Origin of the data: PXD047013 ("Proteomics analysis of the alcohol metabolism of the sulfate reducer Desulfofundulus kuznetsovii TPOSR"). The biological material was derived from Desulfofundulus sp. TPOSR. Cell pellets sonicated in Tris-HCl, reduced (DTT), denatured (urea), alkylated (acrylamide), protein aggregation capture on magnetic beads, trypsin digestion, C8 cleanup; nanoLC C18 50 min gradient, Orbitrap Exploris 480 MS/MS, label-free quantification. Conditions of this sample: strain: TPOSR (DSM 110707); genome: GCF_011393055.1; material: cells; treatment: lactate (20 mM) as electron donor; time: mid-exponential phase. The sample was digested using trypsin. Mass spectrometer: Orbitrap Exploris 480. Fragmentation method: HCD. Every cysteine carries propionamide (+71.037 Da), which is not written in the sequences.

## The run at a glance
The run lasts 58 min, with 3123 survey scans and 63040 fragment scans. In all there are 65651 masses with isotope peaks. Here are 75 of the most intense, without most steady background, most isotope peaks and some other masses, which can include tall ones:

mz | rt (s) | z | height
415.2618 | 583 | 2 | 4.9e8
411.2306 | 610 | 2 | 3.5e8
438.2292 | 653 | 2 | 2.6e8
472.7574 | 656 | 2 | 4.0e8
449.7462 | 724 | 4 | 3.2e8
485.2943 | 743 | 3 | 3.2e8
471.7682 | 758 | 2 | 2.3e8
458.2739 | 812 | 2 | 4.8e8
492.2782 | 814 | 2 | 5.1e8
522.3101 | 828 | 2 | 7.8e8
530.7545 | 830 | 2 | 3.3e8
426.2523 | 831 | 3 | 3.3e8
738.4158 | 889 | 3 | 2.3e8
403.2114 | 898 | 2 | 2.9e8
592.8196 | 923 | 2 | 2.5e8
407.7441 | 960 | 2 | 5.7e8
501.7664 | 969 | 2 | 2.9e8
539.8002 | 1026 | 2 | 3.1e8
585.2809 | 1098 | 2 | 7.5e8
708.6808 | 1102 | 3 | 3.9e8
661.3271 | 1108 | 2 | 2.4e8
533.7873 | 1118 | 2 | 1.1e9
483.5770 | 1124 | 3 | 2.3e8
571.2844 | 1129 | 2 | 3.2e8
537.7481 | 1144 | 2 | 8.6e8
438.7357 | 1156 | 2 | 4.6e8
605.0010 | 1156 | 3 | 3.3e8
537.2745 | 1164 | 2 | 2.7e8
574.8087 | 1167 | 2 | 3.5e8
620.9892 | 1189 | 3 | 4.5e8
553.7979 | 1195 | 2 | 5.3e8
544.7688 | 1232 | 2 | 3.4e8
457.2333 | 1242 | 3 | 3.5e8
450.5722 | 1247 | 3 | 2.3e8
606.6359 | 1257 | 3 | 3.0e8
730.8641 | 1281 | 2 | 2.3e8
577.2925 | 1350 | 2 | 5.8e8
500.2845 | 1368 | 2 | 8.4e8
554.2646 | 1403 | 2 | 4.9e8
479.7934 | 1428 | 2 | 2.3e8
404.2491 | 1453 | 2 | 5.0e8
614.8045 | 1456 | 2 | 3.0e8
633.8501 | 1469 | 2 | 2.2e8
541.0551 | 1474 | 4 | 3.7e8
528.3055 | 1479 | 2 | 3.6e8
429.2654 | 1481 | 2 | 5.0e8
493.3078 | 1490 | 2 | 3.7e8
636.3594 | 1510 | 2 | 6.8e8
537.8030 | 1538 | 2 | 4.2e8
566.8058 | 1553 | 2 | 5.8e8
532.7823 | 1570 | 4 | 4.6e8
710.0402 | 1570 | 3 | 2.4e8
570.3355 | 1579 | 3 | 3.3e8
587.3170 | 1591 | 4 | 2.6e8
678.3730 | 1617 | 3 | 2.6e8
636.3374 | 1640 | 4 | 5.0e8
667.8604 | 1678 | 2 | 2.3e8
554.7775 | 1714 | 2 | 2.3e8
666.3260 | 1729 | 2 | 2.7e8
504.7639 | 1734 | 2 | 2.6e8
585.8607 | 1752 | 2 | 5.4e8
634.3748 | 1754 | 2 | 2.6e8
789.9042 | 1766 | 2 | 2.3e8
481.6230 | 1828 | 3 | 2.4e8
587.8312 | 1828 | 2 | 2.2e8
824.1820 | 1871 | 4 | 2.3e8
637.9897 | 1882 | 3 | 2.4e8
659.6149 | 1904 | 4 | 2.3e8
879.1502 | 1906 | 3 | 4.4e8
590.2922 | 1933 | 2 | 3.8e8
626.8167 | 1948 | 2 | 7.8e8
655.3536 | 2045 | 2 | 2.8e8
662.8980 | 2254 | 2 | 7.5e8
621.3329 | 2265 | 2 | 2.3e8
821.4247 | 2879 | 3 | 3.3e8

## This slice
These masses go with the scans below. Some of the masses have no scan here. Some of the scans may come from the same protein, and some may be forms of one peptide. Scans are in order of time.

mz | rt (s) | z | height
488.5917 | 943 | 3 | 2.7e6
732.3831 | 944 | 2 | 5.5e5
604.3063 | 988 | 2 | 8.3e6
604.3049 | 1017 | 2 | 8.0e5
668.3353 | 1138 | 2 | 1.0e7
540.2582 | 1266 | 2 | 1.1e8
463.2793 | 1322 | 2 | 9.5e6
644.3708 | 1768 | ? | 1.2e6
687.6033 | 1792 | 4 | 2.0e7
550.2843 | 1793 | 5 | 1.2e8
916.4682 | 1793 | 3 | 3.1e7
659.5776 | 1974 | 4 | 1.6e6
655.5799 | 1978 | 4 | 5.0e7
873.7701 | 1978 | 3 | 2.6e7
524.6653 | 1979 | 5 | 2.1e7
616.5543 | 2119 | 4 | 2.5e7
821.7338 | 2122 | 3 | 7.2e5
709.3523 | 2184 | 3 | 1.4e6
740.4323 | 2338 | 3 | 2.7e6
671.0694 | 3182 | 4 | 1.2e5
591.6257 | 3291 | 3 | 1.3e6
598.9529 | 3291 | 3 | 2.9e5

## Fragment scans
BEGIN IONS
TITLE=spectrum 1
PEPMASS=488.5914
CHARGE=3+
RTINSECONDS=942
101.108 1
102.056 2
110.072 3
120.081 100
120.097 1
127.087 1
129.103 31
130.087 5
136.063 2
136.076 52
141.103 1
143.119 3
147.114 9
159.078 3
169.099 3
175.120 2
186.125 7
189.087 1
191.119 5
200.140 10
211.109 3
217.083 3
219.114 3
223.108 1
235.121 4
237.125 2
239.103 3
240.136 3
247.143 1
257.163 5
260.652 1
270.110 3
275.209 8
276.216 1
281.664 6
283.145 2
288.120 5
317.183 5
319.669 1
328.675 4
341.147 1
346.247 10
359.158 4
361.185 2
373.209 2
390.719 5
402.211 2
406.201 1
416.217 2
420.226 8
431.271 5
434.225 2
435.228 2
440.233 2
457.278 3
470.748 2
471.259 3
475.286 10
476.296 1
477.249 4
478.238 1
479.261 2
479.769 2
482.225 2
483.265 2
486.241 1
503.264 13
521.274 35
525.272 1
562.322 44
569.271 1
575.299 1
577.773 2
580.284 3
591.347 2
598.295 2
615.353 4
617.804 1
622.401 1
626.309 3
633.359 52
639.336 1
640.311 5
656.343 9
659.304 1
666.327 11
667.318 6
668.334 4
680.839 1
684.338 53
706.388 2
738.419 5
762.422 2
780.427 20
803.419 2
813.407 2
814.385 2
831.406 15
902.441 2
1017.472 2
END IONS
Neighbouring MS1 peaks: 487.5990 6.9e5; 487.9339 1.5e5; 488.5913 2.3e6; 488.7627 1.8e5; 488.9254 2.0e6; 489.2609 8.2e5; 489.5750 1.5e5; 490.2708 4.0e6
Peak identities: 147.114 is y_1 | 275.209 is y_2 | 346.247 is y_3 | 475.286 is y_4 | 562.322 is y_5 | 281.664 is y_5++ | 633.359 is y_6 | 317.183 is y_6++ | 780.427 is y_7 | 390.719 is y_7++ | 257.163 is b_2 | 420.226 is b_3 | 521.274 is b_4 | 684.338 is b_5 | 831.406 is b_6 | 902.441 is b_7 | 129.103 is y_1-H2O | 130.087 is y_1-NH3 | 457.278 is y_4-H2O | 615.353 is y_6-H2O | 762.422 is y_7-H2O | 240.136 is b_2-NH3 | 402.211 is b_3-H2O | 503.264 is b_4-H2O | 666.327 is b_5-H2O | 667.318 is b_5-NH3 | 814.385 is b_6-NH3 | 486.241 is b_8-H2O++ | 656.343 is a_5 | 159.078 is int AS | 189.087 is int SE-CO | 191.119 is int FA-CO | 200.140 is int AK | 217.083 is int SE | 219.114 is int FA | 270.110 is int ASE-H2O | 288.120 is int ASE | 359.158 is int ASEA | 416.217 is int SEAK | 101.108 is immonium K | 102.056 is immonium E | 120.081 is immonium F | 136.076 is immonium Y
Suggested sequence: NK(me)YTYFASEAKK
Reliability: strong
From: Rubrerythrin (SAMN02745219_03239, A0A1M6LTK3, Desulfofundulus thermosubterraneus)

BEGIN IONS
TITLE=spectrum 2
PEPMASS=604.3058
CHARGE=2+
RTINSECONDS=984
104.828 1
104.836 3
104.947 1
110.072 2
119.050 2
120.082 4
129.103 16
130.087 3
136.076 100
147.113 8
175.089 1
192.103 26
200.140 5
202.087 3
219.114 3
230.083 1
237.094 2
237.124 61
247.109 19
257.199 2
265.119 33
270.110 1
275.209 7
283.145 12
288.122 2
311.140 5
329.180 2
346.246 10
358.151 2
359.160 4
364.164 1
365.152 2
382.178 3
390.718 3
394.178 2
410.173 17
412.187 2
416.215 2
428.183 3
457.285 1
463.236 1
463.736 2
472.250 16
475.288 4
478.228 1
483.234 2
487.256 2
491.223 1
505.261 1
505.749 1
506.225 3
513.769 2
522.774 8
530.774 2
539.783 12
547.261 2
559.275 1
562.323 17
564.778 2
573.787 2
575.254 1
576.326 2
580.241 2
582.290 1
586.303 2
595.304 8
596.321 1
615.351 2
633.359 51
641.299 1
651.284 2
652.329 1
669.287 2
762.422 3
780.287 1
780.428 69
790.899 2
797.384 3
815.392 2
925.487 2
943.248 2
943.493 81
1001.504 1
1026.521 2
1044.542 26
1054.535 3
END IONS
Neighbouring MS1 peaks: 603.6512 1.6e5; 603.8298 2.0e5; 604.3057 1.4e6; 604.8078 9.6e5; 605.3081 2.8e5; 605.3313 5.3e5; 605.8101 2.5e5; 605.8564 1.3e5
Against scan 1, the neutral mass is about 256.16 Da lighter. Recurring here: that scan's y_1, y_2, y_3, y_4, y_5, y_6, y_7 and y_7++. Shifted by that mass: scan 1's b_4 to 265.119 (b_2 here), b_5 to 428.183 (b_3 here), b_6 to 575.254 (b_4 here).
Peak identities: 147.113 is y_1 | 275.209 is y_2 | 346.246 is y_3 | 475.288 is y_4 | 562.323 is y_5 | 633.359 is y_6 | 780.428 is y_7 | 390.718 is y_7++ | 943.493 is y_8 | 472.250 is y_8++ | 1044.542 is y_9 | 522.774 is y_9++ | 265.119 is b_2 | 428.183 is b_3 | 575.254 is b_4 | 129.103 is y_1-H2O | 130.087 is y_1-NH3 | 257.199 is y_2-H2O | 615.351 is y_6-H2O | 762.422 is y_7-H2O | 925.487 is y_8-H2O | 463.736 is y_8-NH3++ | 1026.521 is y_9-H2O | 513.769 is y_9-H2O++ | 247.109 is b_2-H2O | 410.173 is b_3-H2O | 237.124 is a_2 | 547.261 is a_4 | 595.304 is prec-H2O++ | 200.140 is int AK | 219.114 is int FA | 270.110 is int ASE-H2O | 283.145 is int YF-CO | 288.122 is int ASE | 311.140 is int YF | 329.180 is int EAK | 359.160 is int ASEA | 382.178 is int YFA | 394.178 is int TYF-H2O | 412.187 is int TYF | 416.215 is int SEAK | 120.082 is immonium F | 136.076 is immonium Y
Suggested sequence: YTYFASEAKK
Reliability: very strong
From: Rubrerythrin (SAMN02745219_03239, A0A1M6LTK3, Desulfofundulus thermosubterraneus)

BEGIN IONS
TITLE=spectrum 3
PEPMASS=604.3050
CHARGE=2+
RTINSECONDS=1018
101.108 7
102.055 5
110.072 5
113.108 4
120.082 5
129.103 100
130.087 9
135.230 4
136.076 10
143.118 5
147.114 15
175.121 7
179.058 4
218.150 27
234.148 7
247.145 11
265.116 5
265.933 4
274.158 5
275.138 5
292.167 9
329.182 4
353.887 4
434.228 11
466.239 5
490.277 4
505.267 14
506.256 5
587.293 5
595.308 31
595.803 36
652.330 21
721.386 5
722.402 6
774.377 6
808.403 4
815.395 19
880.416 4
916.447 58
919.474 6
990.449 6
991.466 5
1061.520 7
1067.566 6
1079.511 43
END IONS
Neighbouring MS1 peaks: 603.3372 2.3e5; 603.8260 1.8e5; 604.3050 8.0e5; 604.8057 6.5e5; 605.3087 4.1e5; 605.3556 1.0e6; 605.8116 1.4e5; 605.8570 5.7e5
Peak identities: 147.114 is y_1 | 218.150 is y_2 | 434.228 is y_4 | 505.267 is y_5 | 652.330 is y_6 | 815.395 is y_7 | 916.447 is y_8 | 1079.511 is y_9 | 292.167 is b_2 | 774.377 is b_6 | 990.449 is b_8 | 1061.520 is b_9 | 129.103 is y_1-H2O | 130.087 is y_1-NH3 | 329.182 is y_3-H2O | 274.158 is b_2-H2O | 275.138 is b_2-NH3 | 101.108 is a_1 | 595.308 is prec-H2O++ | 595.803 is prec-NH3++ | 102.055 is immonium E | 120.082 is immonium F | 136.076 is immonium Y
Suggested sequence: KYTYFASEAK
Reliability: very strong
From: Rubrerythrin (SAMN02745219_03239, A0A1M6LTK3, Desulfofundulus thermosubterraneus)

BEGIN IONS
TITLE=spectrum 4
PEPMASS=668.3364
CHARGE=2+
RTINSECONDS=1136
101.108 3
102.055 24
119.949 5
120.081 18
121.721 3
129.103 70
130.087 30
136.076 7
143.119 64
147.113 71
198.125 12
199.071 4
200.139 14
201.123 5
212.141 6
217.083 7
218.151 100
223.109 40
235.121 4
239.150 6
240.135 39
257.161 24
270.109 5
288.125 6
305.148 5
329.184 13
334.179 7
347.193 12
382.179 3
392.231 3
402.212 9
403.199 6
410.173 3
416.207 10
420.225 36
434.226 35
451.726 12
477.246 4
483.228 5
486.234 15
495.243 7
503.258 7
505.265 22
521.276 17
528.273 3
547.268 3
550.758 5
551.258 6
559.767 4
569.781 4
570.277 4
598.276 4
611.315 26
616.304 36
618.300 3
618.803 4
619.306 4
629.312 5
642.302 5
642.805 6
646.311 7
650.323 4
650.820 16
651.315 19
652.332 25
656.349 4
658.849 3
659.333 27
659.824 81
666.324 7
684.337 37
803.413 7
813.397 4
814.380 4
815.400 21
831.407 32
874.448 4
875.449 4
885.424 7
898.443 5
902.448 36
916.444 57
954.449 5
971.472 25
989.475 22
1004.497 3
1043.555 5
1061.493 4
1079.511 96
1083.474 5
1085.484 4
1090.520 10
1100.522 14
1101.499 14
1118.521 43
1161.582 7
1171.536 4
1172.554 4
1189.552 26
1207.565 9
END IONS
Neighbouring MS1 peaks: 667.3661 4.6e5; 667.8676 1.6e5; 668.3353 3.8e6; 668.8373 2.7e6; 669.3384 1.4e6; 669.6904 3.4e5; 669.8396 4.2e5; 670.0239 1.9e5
Relative to scan 1, this peptide measures about 128.09 Da lighter. Shared peaks include that scan's b_2, b_3, b_4, b_5, b_6, b_7 and y_1. Shifted by that mass: that scan's y_3 to 218.151 (y_2 here), y_4 to 347.193 (y_3 here), y_5 to 434.226 (y_4 here), y_6 to 505.265 (y_5 here), y_7 to 652.332 (y_6 here).
Peak identities: 147.113 is y_1 | 218.151 is y_2 | 347.193 is y_3 | 434.226 is y_4 | 505.265 is y_5 | 652.332 is y_6 | 815.400 is y_7 | 916.444 is y_8 | 1079.511 is y_9 | 611.315 is y_10++ | 257.161 is b_2 | 420.225 is b_3 | 521.276 is b_4 | 684.337 is b_5 | 831.407 is b_6 | 416.207 is b_6++ | 902.448 is b_7 | 451.726 is b_7++ | 989.475 is b_8 | 495.243 is b_8++ | 1118.521 is b_9 | 559.767 is b_9++ | 1189.552 is b_10 | 129.103 is y_1-H2O | 130.087 is y_1-NH3 | 200.139 is y_2-H2O | 201.123 is y_2-NH3 | 329.184 is y_3-H2O | 898.443 is y_8-H2O | 1061.493 is y_9-H2O | 239.150 is b_2-H2O | 240.135 is b_2-NH3 | 402.212 is b_3-H2O | 403.199 is b_3-NH3 | 503.258 is b_4-H2O | 666.324 is b_5-H2O | 813.397 is b_6-H2O | 814.380 is b_6-NH3 | 885.424 is b_7-NH3 | 971.472 is b_8-H2O | 486.234 is b_8-H2O++ | 1101.499 is b_9-NH3 | 550.758 is b_9-H2O++ | 1171.536 is b_10-H2O | 392.231 is a_3 | 803.413 is a_6 | 874.448 is a_7 | 1090.520 is a_9 | 659.333 is prec-H2O++ | 659.824 is prec-NH3++ | 199.071 is int SE-H2O | 217.083 is int SE | 382.179 is int YFA | 483.228 is int TYFA | 101.108 is immonium K | 102.055 is immonium E | 120.081 is immonium F | 136.076 is immonium Y | 551.258 is b_9-H2O++ M+1 | 875.449 is a_7 M+1
Suggested sequence: NK(me)YTYFASEAK
Reliability: strong
From: Rubrerythrin (SAMN02745219_03239, A0A1M6LTK3, Desulfofundulus thermosubterraneus)

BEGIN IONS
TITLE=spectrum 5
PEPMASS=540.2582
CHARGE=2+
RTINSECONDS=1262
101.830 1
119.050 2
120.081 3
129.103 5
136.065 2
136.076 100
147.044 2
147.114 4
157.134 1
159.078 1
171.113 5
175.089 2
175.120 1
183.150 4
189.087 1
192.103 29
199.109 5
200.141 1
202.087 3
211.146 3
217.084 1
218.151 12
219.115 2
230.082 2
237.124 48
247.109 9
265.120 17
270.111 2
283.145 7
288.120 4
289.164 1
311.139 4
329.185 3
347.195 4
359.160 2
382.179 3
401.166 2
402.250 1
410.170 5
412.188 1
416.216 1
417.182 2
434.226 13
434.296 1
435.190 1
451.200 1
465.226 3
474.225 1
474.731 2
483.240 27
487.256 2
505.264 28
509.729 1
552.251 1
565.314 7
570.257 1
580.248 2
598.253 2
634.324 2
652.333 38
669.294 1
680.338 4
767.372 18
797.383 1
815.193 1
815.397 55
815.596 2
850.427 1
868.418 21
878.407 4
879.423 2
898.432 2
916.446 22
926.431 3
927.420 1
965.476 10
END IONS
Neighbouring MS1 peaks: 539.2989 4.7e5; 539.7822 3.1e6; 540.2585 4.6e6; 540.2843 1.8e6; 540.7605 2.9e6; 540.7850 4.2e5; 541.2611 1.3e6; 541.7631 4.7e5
Against scan 3, this peptide measures about 128.09 Da lighter. Recurring here: that scan's y_1, y_2, y_4, y_5, y_6, y_7 and y_8.
Peak identities: 147.114 is y_1 | 218.151 is y_2 | 347.195 is y_3 | 434.226 is y_4 | 505.264 is y_5 | 652.333 is y_6 | 815.397 is y_7 | 916.446 is y_8 | 265.120 is b_2 | 129.103 is y_1-H2O | 200.141 is y_2-H2O | 329.185 is y_3-H2O | 416.216 is y_4-H2O | 487.256 is y_5-H2O | 634.324 is y_6-H2O | 797.383 is y_7-H2O | 898.432 is y_8-H2O | 247.109 is b_2-H2O | 410.170 is b_3-H2O | 237.124 is a_2 | 159.078 is int AS | 189.087 is int SE-CO | 217.084 is int SE | 219.115 is int FA | 270.111 is int ASE-H2O | 283.145 is int YF-CO | 288.120 is int ASE | 311.139 is int YF | 359.160 is int ASEA | 382.179 is int YFA | 412.188 is int TYF | 435.190 is int FASE | 120.081 is immonium F | 136.076 is immonium Y
Suggested sequence: YTYFASEAK
Reliability: very strong
From: Rubrerythrin (SAMN02745219_03239, A0A1M6LTK3, Desulfofundulus thermosubterraneus)

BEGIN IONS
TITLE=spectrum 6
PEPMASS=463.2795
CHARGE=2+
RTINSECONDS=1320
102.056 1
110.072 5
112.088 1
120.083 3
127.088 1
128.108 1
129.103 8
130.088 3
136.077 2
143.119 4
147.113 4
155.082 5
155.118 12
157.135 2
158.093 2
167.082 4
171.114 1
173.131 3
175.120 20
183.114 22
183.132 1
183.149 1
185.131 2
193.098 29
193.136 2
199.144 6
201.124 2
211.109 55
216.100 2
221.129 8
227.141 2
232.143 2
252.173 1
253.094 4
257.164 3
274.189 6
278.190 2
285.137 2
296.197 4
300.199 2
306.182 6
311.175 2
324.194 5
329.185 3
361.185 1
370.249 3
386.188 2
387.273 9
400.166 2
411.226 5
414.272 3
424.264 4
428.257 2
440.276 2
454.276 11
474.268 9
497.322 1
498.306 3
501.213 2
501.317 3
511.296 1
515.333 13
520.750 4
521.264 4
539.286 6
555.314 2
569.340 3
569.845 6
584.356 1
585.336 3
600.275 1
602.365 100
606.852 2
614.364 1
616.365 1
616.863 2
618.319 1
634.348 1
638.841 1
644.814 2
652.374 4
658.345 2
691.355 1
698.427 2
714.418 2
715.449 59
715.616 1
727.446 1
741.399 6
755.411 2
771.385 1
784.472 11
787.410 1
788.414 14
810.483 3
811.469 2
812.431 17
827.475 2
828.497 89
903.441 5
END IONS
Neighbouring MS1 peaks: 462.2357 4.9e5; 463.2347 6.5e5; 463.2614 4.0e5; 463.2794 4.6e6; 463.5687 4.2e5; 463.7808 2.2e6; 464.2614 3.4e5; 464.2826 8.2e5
Peak identities: none made
Suggested sequence: unassigned

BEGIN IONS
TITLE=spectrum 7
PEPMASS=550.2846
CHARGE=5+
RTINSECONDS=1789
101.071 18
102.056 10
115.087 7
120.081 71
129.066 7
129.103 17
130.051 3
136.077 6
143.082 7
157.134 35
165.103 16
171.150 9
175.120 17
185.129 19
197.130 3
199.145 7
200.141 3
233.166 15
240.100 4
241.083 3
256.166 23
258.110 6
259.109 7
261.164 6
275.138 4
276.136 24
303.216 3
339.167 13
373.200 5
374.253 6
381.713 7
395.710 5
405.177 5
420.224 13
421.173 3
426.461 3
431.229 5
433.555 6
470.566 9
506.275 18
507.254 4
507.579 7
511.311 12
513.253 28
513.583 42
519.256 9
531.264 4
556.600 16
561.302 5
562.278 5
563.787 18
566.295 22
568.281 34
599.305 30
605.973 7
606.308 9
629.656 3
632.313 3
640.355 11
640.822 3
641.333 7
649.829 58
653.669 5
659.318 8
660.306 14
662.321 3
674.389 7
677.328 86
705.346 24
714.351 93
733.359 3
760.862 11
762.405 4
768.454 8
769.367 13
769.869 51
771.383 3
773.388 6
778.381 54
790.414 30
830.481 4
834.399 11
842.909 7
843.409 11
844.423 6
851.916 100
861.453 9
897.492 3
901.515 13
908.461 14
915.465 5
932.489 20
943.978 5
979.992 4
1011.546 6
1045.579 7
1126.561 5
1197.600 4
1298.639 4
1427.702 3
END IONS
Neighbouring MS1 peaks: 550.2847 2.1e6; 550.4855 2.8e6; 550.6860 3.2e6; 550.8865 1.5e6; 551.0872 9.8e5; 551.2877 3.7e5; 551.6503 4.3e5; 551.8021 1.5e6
Peak identities: 175.120 is y_1 | 303.216 is y_2 | 374.253 is y_3 | 511.311 is y_4 | 640.355 is y_5 | 768.454 is y_6 | 897.492 is y_7 | 1011.546 is y_8 | 506.275 is y_8++ | 1126.561 is y_9 | 563.787 is y_9++ | 1197.600 is y_10 | 599.305 is y_10++ | 1298.639 is y_11 | 649.829 is y_11++ | 433.555 is y_11+++ | 1427.702 is y_12 | 714.351 is y_12++ | 778.381 is y_13++ | 519.256 is y_13+++ | 851.916 is y_14++ | 568.281 is y_14+++ | 908.461 is y_15++ | 605.973 is y_15+++ | 943.978 is y_16++ | 629.656 is y_16+++ | 200.141 is b_2 | 420.224 is b_4 | 275.138 is b_5++ | 677.328 is b_6 | 339.167 is b_6++ | 790.414 is b_7 | 395.710 is b_7++ | 861.453 is b_8 | 431.229 is b_8++ | 932.489 is b_9 | 1045.579 is b_10 | 640.822 is y_11-H2O++ | 705.346 is y_12-H2O++ | 769.367 is y_13-H2O++ | 769.869 is y_13-NH3++ | 842.909 is y_14-H2O++ | 843.409 is y_14-NH3++ | 531.264 is b_5-H2O | 659.318 is b_6-H2O | 660.306 is b_6-NH3 | 773.388 is b_7-NH3 | 844.423 is b_8-NH3 | 915.465 is b_9-NH3 | 115.087 is int AA-CO | 129.066 is int AG | 143.082 is int AA | 157.134 is int IA-CO | 185.129 is int IA | 240.100 is int EQ-H2O | 256.166 is int IAA | 258.110 is int EQ | 276.136 is int FQ | 405.177 is int FQE | 421.173 is int YEQ | 101.071 is immonium Q | 102.056 is immonium E | 120.081 is immonium F | 136.077 is immonium Y | 606.308 is y_15+++ M+1
Suggested sequence: KAGYEQIAAIFQETADNEKEHAKR
Reliability: very strong
From: Rubrerythrin (SAMN02745219_03239, A0A1M6LTK3, Desulfofundulus thermosubterraneus)

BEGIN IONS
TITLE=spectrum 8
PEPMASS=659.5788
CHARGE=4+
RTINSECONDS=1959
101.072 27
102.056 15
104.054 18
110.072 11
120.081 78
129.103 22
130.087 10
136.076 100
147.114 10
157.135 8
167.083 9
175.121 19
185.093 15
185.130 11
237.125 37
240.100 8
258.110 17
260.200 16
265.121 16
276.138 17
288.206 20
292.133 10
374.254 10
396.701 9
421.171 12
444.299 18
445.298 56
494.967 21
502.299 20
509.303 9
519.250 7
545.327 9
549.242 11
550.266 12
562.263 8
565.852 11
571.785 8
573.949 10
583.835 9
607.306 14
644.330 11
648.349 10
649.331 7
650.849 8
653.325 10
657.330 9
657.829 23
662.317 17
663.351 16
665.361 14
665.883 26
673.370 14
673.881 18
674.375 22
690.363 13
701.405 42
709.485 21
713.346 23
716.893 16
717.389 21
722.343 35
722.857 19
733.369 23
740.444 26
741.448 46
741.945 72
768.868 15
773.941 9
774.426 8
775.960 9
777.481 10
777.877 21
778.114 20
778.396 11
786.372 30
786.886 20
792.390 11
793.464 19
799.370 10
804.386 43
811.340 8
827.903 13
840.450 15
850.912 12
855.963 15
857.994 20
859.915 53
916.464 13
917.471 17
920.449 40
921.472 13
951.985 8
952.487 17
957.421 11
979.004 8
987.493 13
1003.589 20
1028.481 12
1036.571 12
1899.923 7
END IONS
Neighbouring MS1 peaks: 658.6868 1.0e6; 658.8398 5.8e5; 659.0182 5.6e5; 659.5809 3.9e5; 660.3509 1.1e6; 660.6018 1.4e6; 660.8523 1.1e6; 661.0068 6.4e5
Against scan 7, the neutral mass is about 112.10 Da lighter. The peaks in common include that scan's y_1 and y_3. Moved by the same mass, divided by the ion's charge: scan 7's y_13++ to 722.343 (y_12++ here).
Peak identities: 175.121 is y_1 | 374.254 is y_3 | 571.785 is y_9++ | 607.306 is y_10++ | 657.829 is y_11++ | 722.343 is y_12++ | 786.372 is y_13++ | 859.915 is y_14++ | 916.464 is y_15++ | 951.985 is y_16++ | 987.493 is y_17++ | 292.133 is b_3 | 421.171 is b_4 | 549.242 is b_5 | 662.317 is b_6 | 733.369 is b_7 | 804.386 is b_8 | 917.471 is b_9 | 713.346 is y_12-H2O++ | 777.877 is y_13-NH3++ | 850.912 is y_14-H2O++ | 101.072 is a_2 | 102.056 is immonium E | 110.072 is immonium H | 120.081 is immonium F | 136.076 is immonium Y | 952.487 is y_16++ M+1
Suggested sequence: AGYEQIAAIFQETADNEKEH(ox)AKR
Reliability: moderate
From: Rubrerythrin (SAMN02745219_03239, A0A1M6LTK3, Desulfofundulus thermosubterraneus), if the peptide is right

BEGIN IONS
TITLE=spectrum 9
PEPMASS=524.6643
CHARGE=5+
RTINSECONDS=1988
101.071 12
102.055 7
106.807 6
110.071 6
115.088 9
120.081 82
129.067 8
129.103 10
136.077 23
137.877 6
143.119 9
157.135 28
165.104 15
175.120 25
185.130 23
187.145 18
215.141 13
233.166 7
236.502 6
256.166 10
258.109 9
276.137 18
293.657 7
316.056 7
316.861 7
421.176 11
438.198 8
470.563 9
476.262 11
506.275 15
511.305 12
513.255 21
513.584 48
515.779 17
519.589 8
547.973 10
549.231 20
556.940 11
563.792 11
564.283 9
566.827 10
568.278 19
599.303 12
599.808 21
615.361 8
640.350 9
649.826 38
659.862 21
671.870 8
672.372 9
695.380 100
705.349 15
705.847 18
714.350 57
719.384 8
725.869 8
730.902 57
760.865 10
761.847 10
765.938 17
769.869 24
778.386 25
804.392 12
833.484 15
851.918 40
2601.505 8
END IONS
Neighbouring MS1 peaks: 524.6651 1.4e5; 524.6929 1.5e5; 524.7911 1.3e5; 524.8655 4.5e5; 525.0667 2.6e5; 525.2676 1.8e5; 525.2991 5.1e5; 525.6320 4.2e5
Relative to scan 7, the neutral mass is about 128.10 Da lighter. The peaks in common include that scan's y_8++, y_9++, y_10++, y_11++, y_12++, y_13++, y_14++ and y_14+++. Moved by the same mass: scan 7's b_6 to 549.231 (b_5 here), b_9 to 804.392 (b_8 here).
Peak identities: 175.120 is y_1 | 511.305 is y_4 | 640.350 is y_5 | 506.275 is y_8++ | 563.792 is y_9++ | 599.303 is y_10++ | 649.826 is y_11++ | 714.350 is y_12++ | 778.386 is y_13++ | 851.918 is y_14++ | 568.278 is y_14+++ | 129.067 is b_2 | 421.176 is b_4 | 549.231 is b_5 | 804.392 is b_8 | 705.349 is y_12-H2O++ | 705.847 is y_12-NH3++ | 769.869 is y_13-NH3++ | 101.071 is a_2 | 157.135 is int IA-CO | 185.130 is int IA | 256.166 is int IAA | 258.109 is int EQ | 276.137 is int FQ | 102.055 is immonium E | 110.071 is immonium H | 120.081 is immonium F | 136.077 is immonium Y
Suggested sequence: AGYEQIAAIFQETADNEKEHAKR
Reliability: very strong
From: Rubrerythrin (SAMN02745219_03239, A0A1M6LTK3, Desulfofundulus thermosubterraneus)

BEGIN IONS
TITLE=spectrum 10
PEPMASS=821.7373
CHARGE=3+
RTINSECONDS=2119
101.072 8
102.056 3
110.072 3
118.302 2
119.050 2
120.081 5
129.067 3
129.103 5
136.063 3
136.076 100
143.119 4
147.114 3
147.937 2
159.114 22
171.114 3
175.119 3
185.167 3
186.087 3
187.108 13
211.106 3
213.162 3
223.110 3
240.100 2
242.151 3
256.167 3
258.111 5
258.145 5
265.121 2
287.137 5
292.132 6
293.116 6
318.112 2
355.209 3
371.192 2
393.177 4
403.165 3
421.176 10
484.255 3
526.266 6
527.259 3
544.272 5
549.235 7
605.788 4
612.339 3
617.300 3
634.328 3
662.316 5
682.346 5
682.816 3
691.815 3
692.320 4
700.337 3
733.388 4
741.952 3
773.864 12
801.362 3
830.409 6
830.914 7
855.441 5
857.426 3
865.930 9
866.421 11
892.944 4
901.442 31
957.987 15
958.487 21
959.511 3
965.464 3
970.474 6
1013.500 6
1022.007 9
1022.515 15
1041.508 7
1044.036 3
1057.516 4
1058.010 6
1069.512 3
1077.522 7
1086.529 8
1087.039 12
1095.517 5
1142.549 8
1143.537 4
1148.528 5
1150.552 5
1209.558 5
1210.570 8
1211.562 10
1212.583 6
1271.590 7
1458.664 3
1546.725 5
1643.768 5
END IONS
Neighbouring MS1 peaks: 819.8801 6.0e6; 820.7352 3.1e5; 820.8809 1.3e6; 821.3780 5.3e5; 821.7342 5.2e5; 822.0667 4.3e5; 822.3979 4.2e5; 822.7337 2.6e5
Compared with scan 9, the neutral mass is about 156.10 Da lighter. The peaks in common include that scan's b_2, b_4 and b_5. Shifted by that mass, divided by the ion's charge: that scan's y_4 to 355.209 (y_3 here), y_5 to 484.255 (y_4 here), y_13++ to 700.337 (y_12++ here), y_14++ to 773.864 (y_13++ here).
Peak identities: 147.114 is y_1 | 355.209 is y_3 | 484.255 is y_4 | 612.339 is y_5 | 371.192 is y_6++ | 855.441 is y_7 | 970.474 is y_8 | 1041.508 is y_9 | 1142.549 is y_10 | 1271.590 is y_11 | 700.337 is y_12++ | 1546.725 is y_13 | 773.864 is y_13++ | 830.409 is y_14++ | 865.930 is y_15++ | 901.442 is y_16++ | 957.987 is y_17++ | 1022.007 is y_18++ | 1086.529 is y_19++ | 129.067 is b_2 | 292.132 is b_3 | 421.176 is b_4 | 549.235 is b_5 | 662.316 is b_6 | 129.103 is y_1-H2O | 691.815 is y_12-NH3++ | 857.426 is y_15-NH3++ | 892.944 is y_16-NH3++ | 1013.500 is y_18-NH3++ | 1077.522 is y_19-H2O++ | 403.165 is b_4-H2O | 1150.552 is b_21-NH3++ | 101.072 is a_2 | 393.177 is a_4 | 634.328 is a_6 | 240.100 is int EQ-H2O | 242.151 is int QI | 256.167 is int IAA | 258.111 is int EQ | 258.145 is int EK | 265.121 is int YE-CO | 293.116 is int YE | 102.056 is immonium E | 110.072 is immonium H | 120.081 is immonium F | 136.076 is immonium Y | 692.320 is y_12-NH3++ M+1 | 830.914 is y_14++ M+1 | 958.487 is y_17++ M+1 | 1022.515 is y_18++ M+1 | 1087.039 is y_19++ M+1
Suggested sequence: AGYEQIAAIFQETADNEKEHAK
Reliability: very strong
From: Rubrerythrin (SAMN02745219_03239, A0A1M6LTK3, Desulfofundulus thermosubterraneus)

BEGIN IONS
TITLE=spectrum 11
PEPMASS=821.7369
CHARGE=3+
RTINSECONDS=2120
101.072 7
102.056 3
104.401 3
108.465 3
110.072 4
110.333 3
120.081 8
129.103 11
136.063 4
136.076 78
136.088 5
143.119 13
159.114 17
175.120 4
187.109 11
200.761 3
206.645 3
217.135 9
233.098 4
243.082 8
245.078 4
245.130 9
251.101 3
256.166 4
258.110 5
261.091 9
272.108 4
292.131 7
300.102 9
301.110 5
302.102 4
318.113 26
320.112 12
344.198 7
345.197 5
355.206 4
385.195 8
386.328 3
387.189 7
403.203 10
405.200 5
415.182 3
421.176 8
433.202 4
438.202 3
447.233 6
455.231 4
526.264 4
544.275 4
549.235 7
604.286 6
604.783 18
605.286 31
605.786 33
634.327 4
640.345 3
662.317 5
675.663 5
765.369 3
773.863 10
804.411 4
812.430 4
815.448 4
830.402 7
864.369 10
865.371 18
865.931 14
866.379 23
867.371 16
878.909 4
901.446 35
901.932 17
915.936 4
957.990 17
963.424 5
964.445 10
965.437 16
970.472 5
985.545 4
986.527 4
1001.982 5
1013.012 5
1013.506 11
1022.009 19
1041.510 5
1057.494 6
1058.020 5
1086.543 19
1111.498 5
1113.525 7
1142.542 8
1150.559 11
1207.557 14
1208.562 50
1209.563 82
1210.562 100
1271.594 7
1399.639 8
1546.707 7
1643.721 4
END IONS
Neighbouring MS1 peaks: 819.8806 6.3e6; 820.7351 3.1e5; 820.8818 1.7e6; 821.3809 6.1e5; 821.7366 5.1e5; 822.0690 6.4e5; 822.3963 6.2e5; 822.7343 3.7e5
Same precursor as scan 10 and at about the same time. Recurring here: that scan's y_13, y_13++, y_14++, y_15++, y_16++, y_17++, y_18++ and y_19++.
Peak identities: 355.206 is y_3 | 970.472 is y_8 | 1041.510 is y_9 | 1142.542 is y_10 | 1271.594 is y_11 | 1399.639 is y_12 | 1546.707 is y_13 | 773.863 is y_13++ | 830.402 is y_14++ | 865.931 is y_15++ | 901.446 is y_16++ | 957.990 is y_17++ | 1022.009 is y_18++ | 1086.543 is y_19++ | 292.131 is b_3 | 421.176 is b_4 | 549.235 is b_5 | 662.317 is b_6 | 129.103 is y_1-H2O | 1013.012 is y_18-H2O++ | 1013.506 is y_18-NH3++ | 101.072 is a_2 | 634.327 is a_6 | 256.166 is int IAA | 387.189 is int EKE | 102.056 is immonium E | 110.072 is immonium H | 120.081 is immonium F | 136.076 is immonium Y
Suggested sequence: AGYEQIAAIFQETADNEKEHAK
Reliability: very strong
From: Rubrerythrin (SAMN02745219_03239, A0A1M6LTK3, Desulfofundulus thermosubterraneus)

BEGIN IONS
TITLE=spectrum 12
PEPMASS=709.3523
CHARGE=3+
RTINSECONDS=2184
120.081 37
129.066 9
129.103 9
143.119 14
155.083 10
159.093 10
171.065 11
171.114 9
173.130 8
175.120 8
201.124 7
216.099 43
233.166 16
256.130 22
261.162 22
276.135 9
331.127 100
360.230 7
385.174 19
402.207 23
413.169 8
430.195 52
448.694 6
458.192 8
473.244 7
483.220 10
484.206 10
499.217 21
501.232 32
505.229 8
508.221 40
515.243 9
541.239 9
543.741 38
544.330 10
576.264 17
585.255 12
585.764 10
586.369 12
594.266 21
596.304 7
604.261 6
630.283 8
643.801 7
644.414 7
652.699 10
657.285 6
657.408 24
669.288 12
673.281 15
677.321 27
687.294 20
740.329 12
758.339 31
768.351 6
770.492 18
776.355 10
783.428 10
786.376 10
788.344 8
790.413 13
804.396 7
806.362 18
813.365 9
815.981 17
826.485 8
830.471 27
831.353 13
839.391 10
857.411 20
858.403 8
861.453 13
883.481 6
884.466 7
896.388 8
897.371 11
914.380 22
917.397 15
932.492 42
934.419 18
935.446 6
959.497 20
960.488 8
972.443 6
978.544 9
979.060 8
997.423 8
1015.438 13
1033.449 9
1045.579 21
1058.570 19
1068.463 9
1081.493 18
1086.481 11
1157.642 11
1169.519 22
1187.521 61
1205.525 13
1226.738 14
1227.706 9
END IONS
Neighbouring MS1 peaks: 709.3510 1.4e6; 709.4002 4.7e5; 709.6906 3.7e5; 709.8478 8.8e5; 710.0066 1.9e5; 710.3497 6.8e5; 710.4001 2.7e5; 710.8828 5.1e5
Relative to scan 7, this peptide measures about 621.35 Da lighter. Recurring here: scan 7's b_6, b_7, b_8, b_9 and b_10. Moved by the same mass, divided by the ion's charge: that scan's y_12 to 806.362 (y_7 here), y_14++ to 541.239 (y_9++ here).
Peak identities: 505.229 is y_4 | 576.264 is y_5 | 806.362 is y_7 | 934.419 is y_8 | 1081.493 is y_9 | 541.239 is y_9++ | 935.446 is y_16++ | 677.321 is b_6 | 790.413 is b_7 | 861.453 is b_8 | 932.492 is b_9 | 1045.579 is b_10 | 129.103 is y_1-H2O | 788.344 is y_7-H2O | 917.397 is y_8-NH3 | 402.207 is b_4-H2O | 120.081 is immonium F
Suggested sequence: KAGYEQIAAIFQETADNEK
Reliability: very strong
From: Rubrerythrin (SAMN02745219_03239, A0A1M6LTK3, Desulfofundulus thermosubterraneus)

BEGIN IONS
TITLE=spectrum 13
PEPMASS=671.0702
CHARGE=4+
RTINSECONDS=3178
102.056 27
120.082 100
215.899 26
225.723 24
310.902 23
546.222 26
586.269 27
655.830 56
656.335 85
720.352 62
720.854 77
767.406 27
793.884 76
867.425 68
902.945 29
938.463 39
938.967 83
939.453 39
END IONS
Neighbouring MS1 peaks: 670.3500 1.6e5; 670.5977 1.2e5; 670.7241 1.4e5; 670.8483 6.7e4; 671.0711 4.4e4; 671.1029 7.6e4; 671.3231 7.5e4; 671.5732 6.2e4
Peak identities: 655.830 is y_11++ | 720.352 is y_12++ | 793.884 is y_13++ | 867.425 is y_14++ | 902.945 is y_15++ | 938.463 is y_16++ | 546.222 is b_5-H2O | 102.056 is a_1 | 120.082 is immonium F | 656.335 is y_11++ M+1 | 720.854 is y_12++ M+1 | 938.967 is y_16++ M+1
Suggested sequence: EEGFTEIAAFFEGVARVEEEHER
Reliability: strong
From: Rubrerythrin (SAMN02745219_03239, A0A1M6LTK3, Desulfofundulus thermosubterraneus)

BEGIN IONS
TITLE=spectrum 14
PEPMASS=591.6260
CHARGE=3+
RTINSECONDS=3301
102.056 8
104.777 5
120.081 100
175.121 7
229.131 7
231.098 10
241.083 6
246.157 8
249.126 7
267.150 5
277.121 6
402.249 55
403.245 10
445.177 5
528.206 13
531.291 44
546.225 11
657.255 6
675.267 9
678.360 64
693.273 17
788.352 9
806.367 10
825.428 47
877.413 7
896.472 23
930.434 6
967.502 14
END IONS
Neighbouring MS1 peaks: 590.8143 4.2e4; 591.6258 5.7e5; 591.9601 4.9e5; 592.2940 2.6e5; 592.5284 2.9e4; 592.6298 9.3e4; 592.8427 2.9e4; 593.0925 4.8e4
Peak identities: 175.121 is y_1 | 246.157 is y_2 | 402.249 is y_4 | 531.291 is y_5 | 678.360 is y_6 | 825.428 is y_7 | 896.472 is y_8 | 967.502 is y_9 | 693.273 is b_6 | 806.367 is b_7 | 229.131 is y_2-NH3 | 241.083 is b_2-H2O | 445.177 is b_4-H2O | 546.225 is b_5-H2O | 675.267 is b_6-H2O | 788.352 is b_7-H2O | 930.434 is b_9-H2O | 102.056 is a_1 | 231.098 is a_2 | 249.126 is int FT | 277.121 is int FE | 120.081 is immonium F
Suggested sequence: EEGFTEIAAFFEGVAR
Reliability: very strong
From: Rubrerythrin (SAMN02745219_03239, A0A1M6LTK3, Desulfofundulus thermosubterraneus)

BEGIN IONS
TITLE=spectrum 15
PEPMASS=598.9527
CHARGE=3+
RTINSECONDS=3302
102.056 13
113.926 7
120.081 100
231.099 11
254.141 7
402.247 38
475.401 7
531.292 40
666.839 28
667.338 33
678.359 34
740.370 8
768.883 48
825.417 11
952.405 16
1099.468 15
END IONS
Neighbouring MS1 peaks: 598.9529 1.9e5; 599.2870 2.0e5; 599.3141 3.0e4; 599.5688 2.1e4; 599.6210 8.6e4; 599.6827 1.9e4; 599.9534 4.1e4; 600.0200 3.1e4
Peak identities: 402.247 is y_4 | 531.292 is y_5 | 678.359 is y_6 | 825.417 is y_7 | 666.839 is y_12++ | 740.370 is y_13++ | 768.883 is y_14++ | 952.405 is b_9-H2O | 1099.468 is b_10-H2O | 102.056 is a_1 | 231.099 is a_2 | 120.081 is immonium F | 667.338 is y_12++ M+1
Suggested sequence: EEGFTEIAAFFEGVAR + a sodium ion in place of a proton (+21.982 Da) (site open)
Reliability: weak
From: Rubrerythrin (SAMN02745219_03239, A0A1M6LTK3, Desulfofundulus thermosubterraneus), if the peptide is right

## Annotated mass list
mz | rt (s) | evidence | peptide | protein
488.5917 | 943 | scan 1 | NK(me)YTYFASEAKK | Rubrerythrin (A0A1M6LTK3)
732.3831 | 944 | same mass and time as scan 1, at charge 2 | NK(me)YTYFASEAKK | Rubrerythrin (A0A1M6LTK3)
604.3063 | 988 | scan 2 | YTYFASEAKK | Rubrerythrin (A0A1M6LTK3)
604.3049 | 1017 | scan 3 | KYTYFASEAK | Rubrerythrin (A0A1M6LTK3)
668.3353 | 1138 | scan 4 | NK(me)YTYFASEAK | Rubrerythrin (A0A1M6LTK3)
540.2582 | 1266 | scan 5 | YTYFASEAK | Rubrerythrin (A0A1M6LTK3)
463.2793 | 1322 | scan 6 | no label | -
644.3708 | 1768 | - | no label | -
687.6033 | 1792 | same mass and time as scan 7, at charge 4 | KAGYEQIAAIFQETADNEKEHAKR | Rubrerythrin (A0A1M6LTK3)
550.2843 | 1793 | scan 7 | KAGYEQIAAIFQETADNEKEHAKR | Rubrerythrin (A0A1M6LTK3)
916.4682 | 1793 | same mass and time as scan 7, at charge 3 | KAGYEQIAAIFQETADNEKEHAKR | Rubrerythrin (A0A1M6LTK3)
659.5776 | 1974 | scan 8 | AGYEQIAAIFQETADNEKEH(ox)AKR (uncertain) | Rubrerythrin (A0A1M6LTK3), if the peptide is right
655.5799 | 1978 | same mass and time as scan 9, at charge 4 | AGYEQIAAIFQETADNEKEHAKR | Rubrerythrin (A0A1M6LTK3)
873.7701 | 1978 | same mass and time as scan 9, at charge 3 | AGYEQIAAIFQETADNEKEHAKR | Rubrerythrin (A0A1M6LTK3)
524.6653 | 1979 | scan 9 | AGYEQIAAIFQETADNEKEHAKR | Rubrerythrin (A0A1M6LTK3)
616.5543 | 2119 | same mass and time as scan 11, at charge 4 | AGYEQIAAIFQETADNEKEHAK | Rubrerythrin (A0A1M6LTK3)
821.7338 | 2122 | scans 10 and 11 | AGYEQIAAIFQETADNEKEHAK | Rubrerythrin (A0A1M6LTK3)
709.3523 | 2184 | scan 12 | KAGYEQIAAIFQETADNEK | Rubrerythrin (A0A1M6LTK3)
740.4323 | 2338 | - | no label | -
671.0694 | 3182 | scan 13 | EEGFTEIAAFFEGVARVEEEHER | Rubrerythrin (A0A1M6LTK3)
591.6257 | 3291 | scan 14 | EEGFTEIAAFFEGVAR | Rubrerythrin (A0A1M6LTK3)
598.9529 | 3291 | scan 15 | EEGFTEIAAFFEGVAR + a sodium ion in place of a proton (+21.982 Da) (site open) (only a guess) | Rubrerythrin (A0A1M6LTK3), if the peptide is right

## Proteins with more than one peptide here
- Scans 1, 2, 3, 4, 5, 7, 9, 10, 11, 12, 13 and 14: 11 peptides of Rubrerythrin (SAMN02745219_03239, A0A1M6LTK3, Desulfofundulus thermosubterraneus). These scans cover residues 25-59 and 98-120 of its 178 residues. Scans 8 and 15 may belong here too.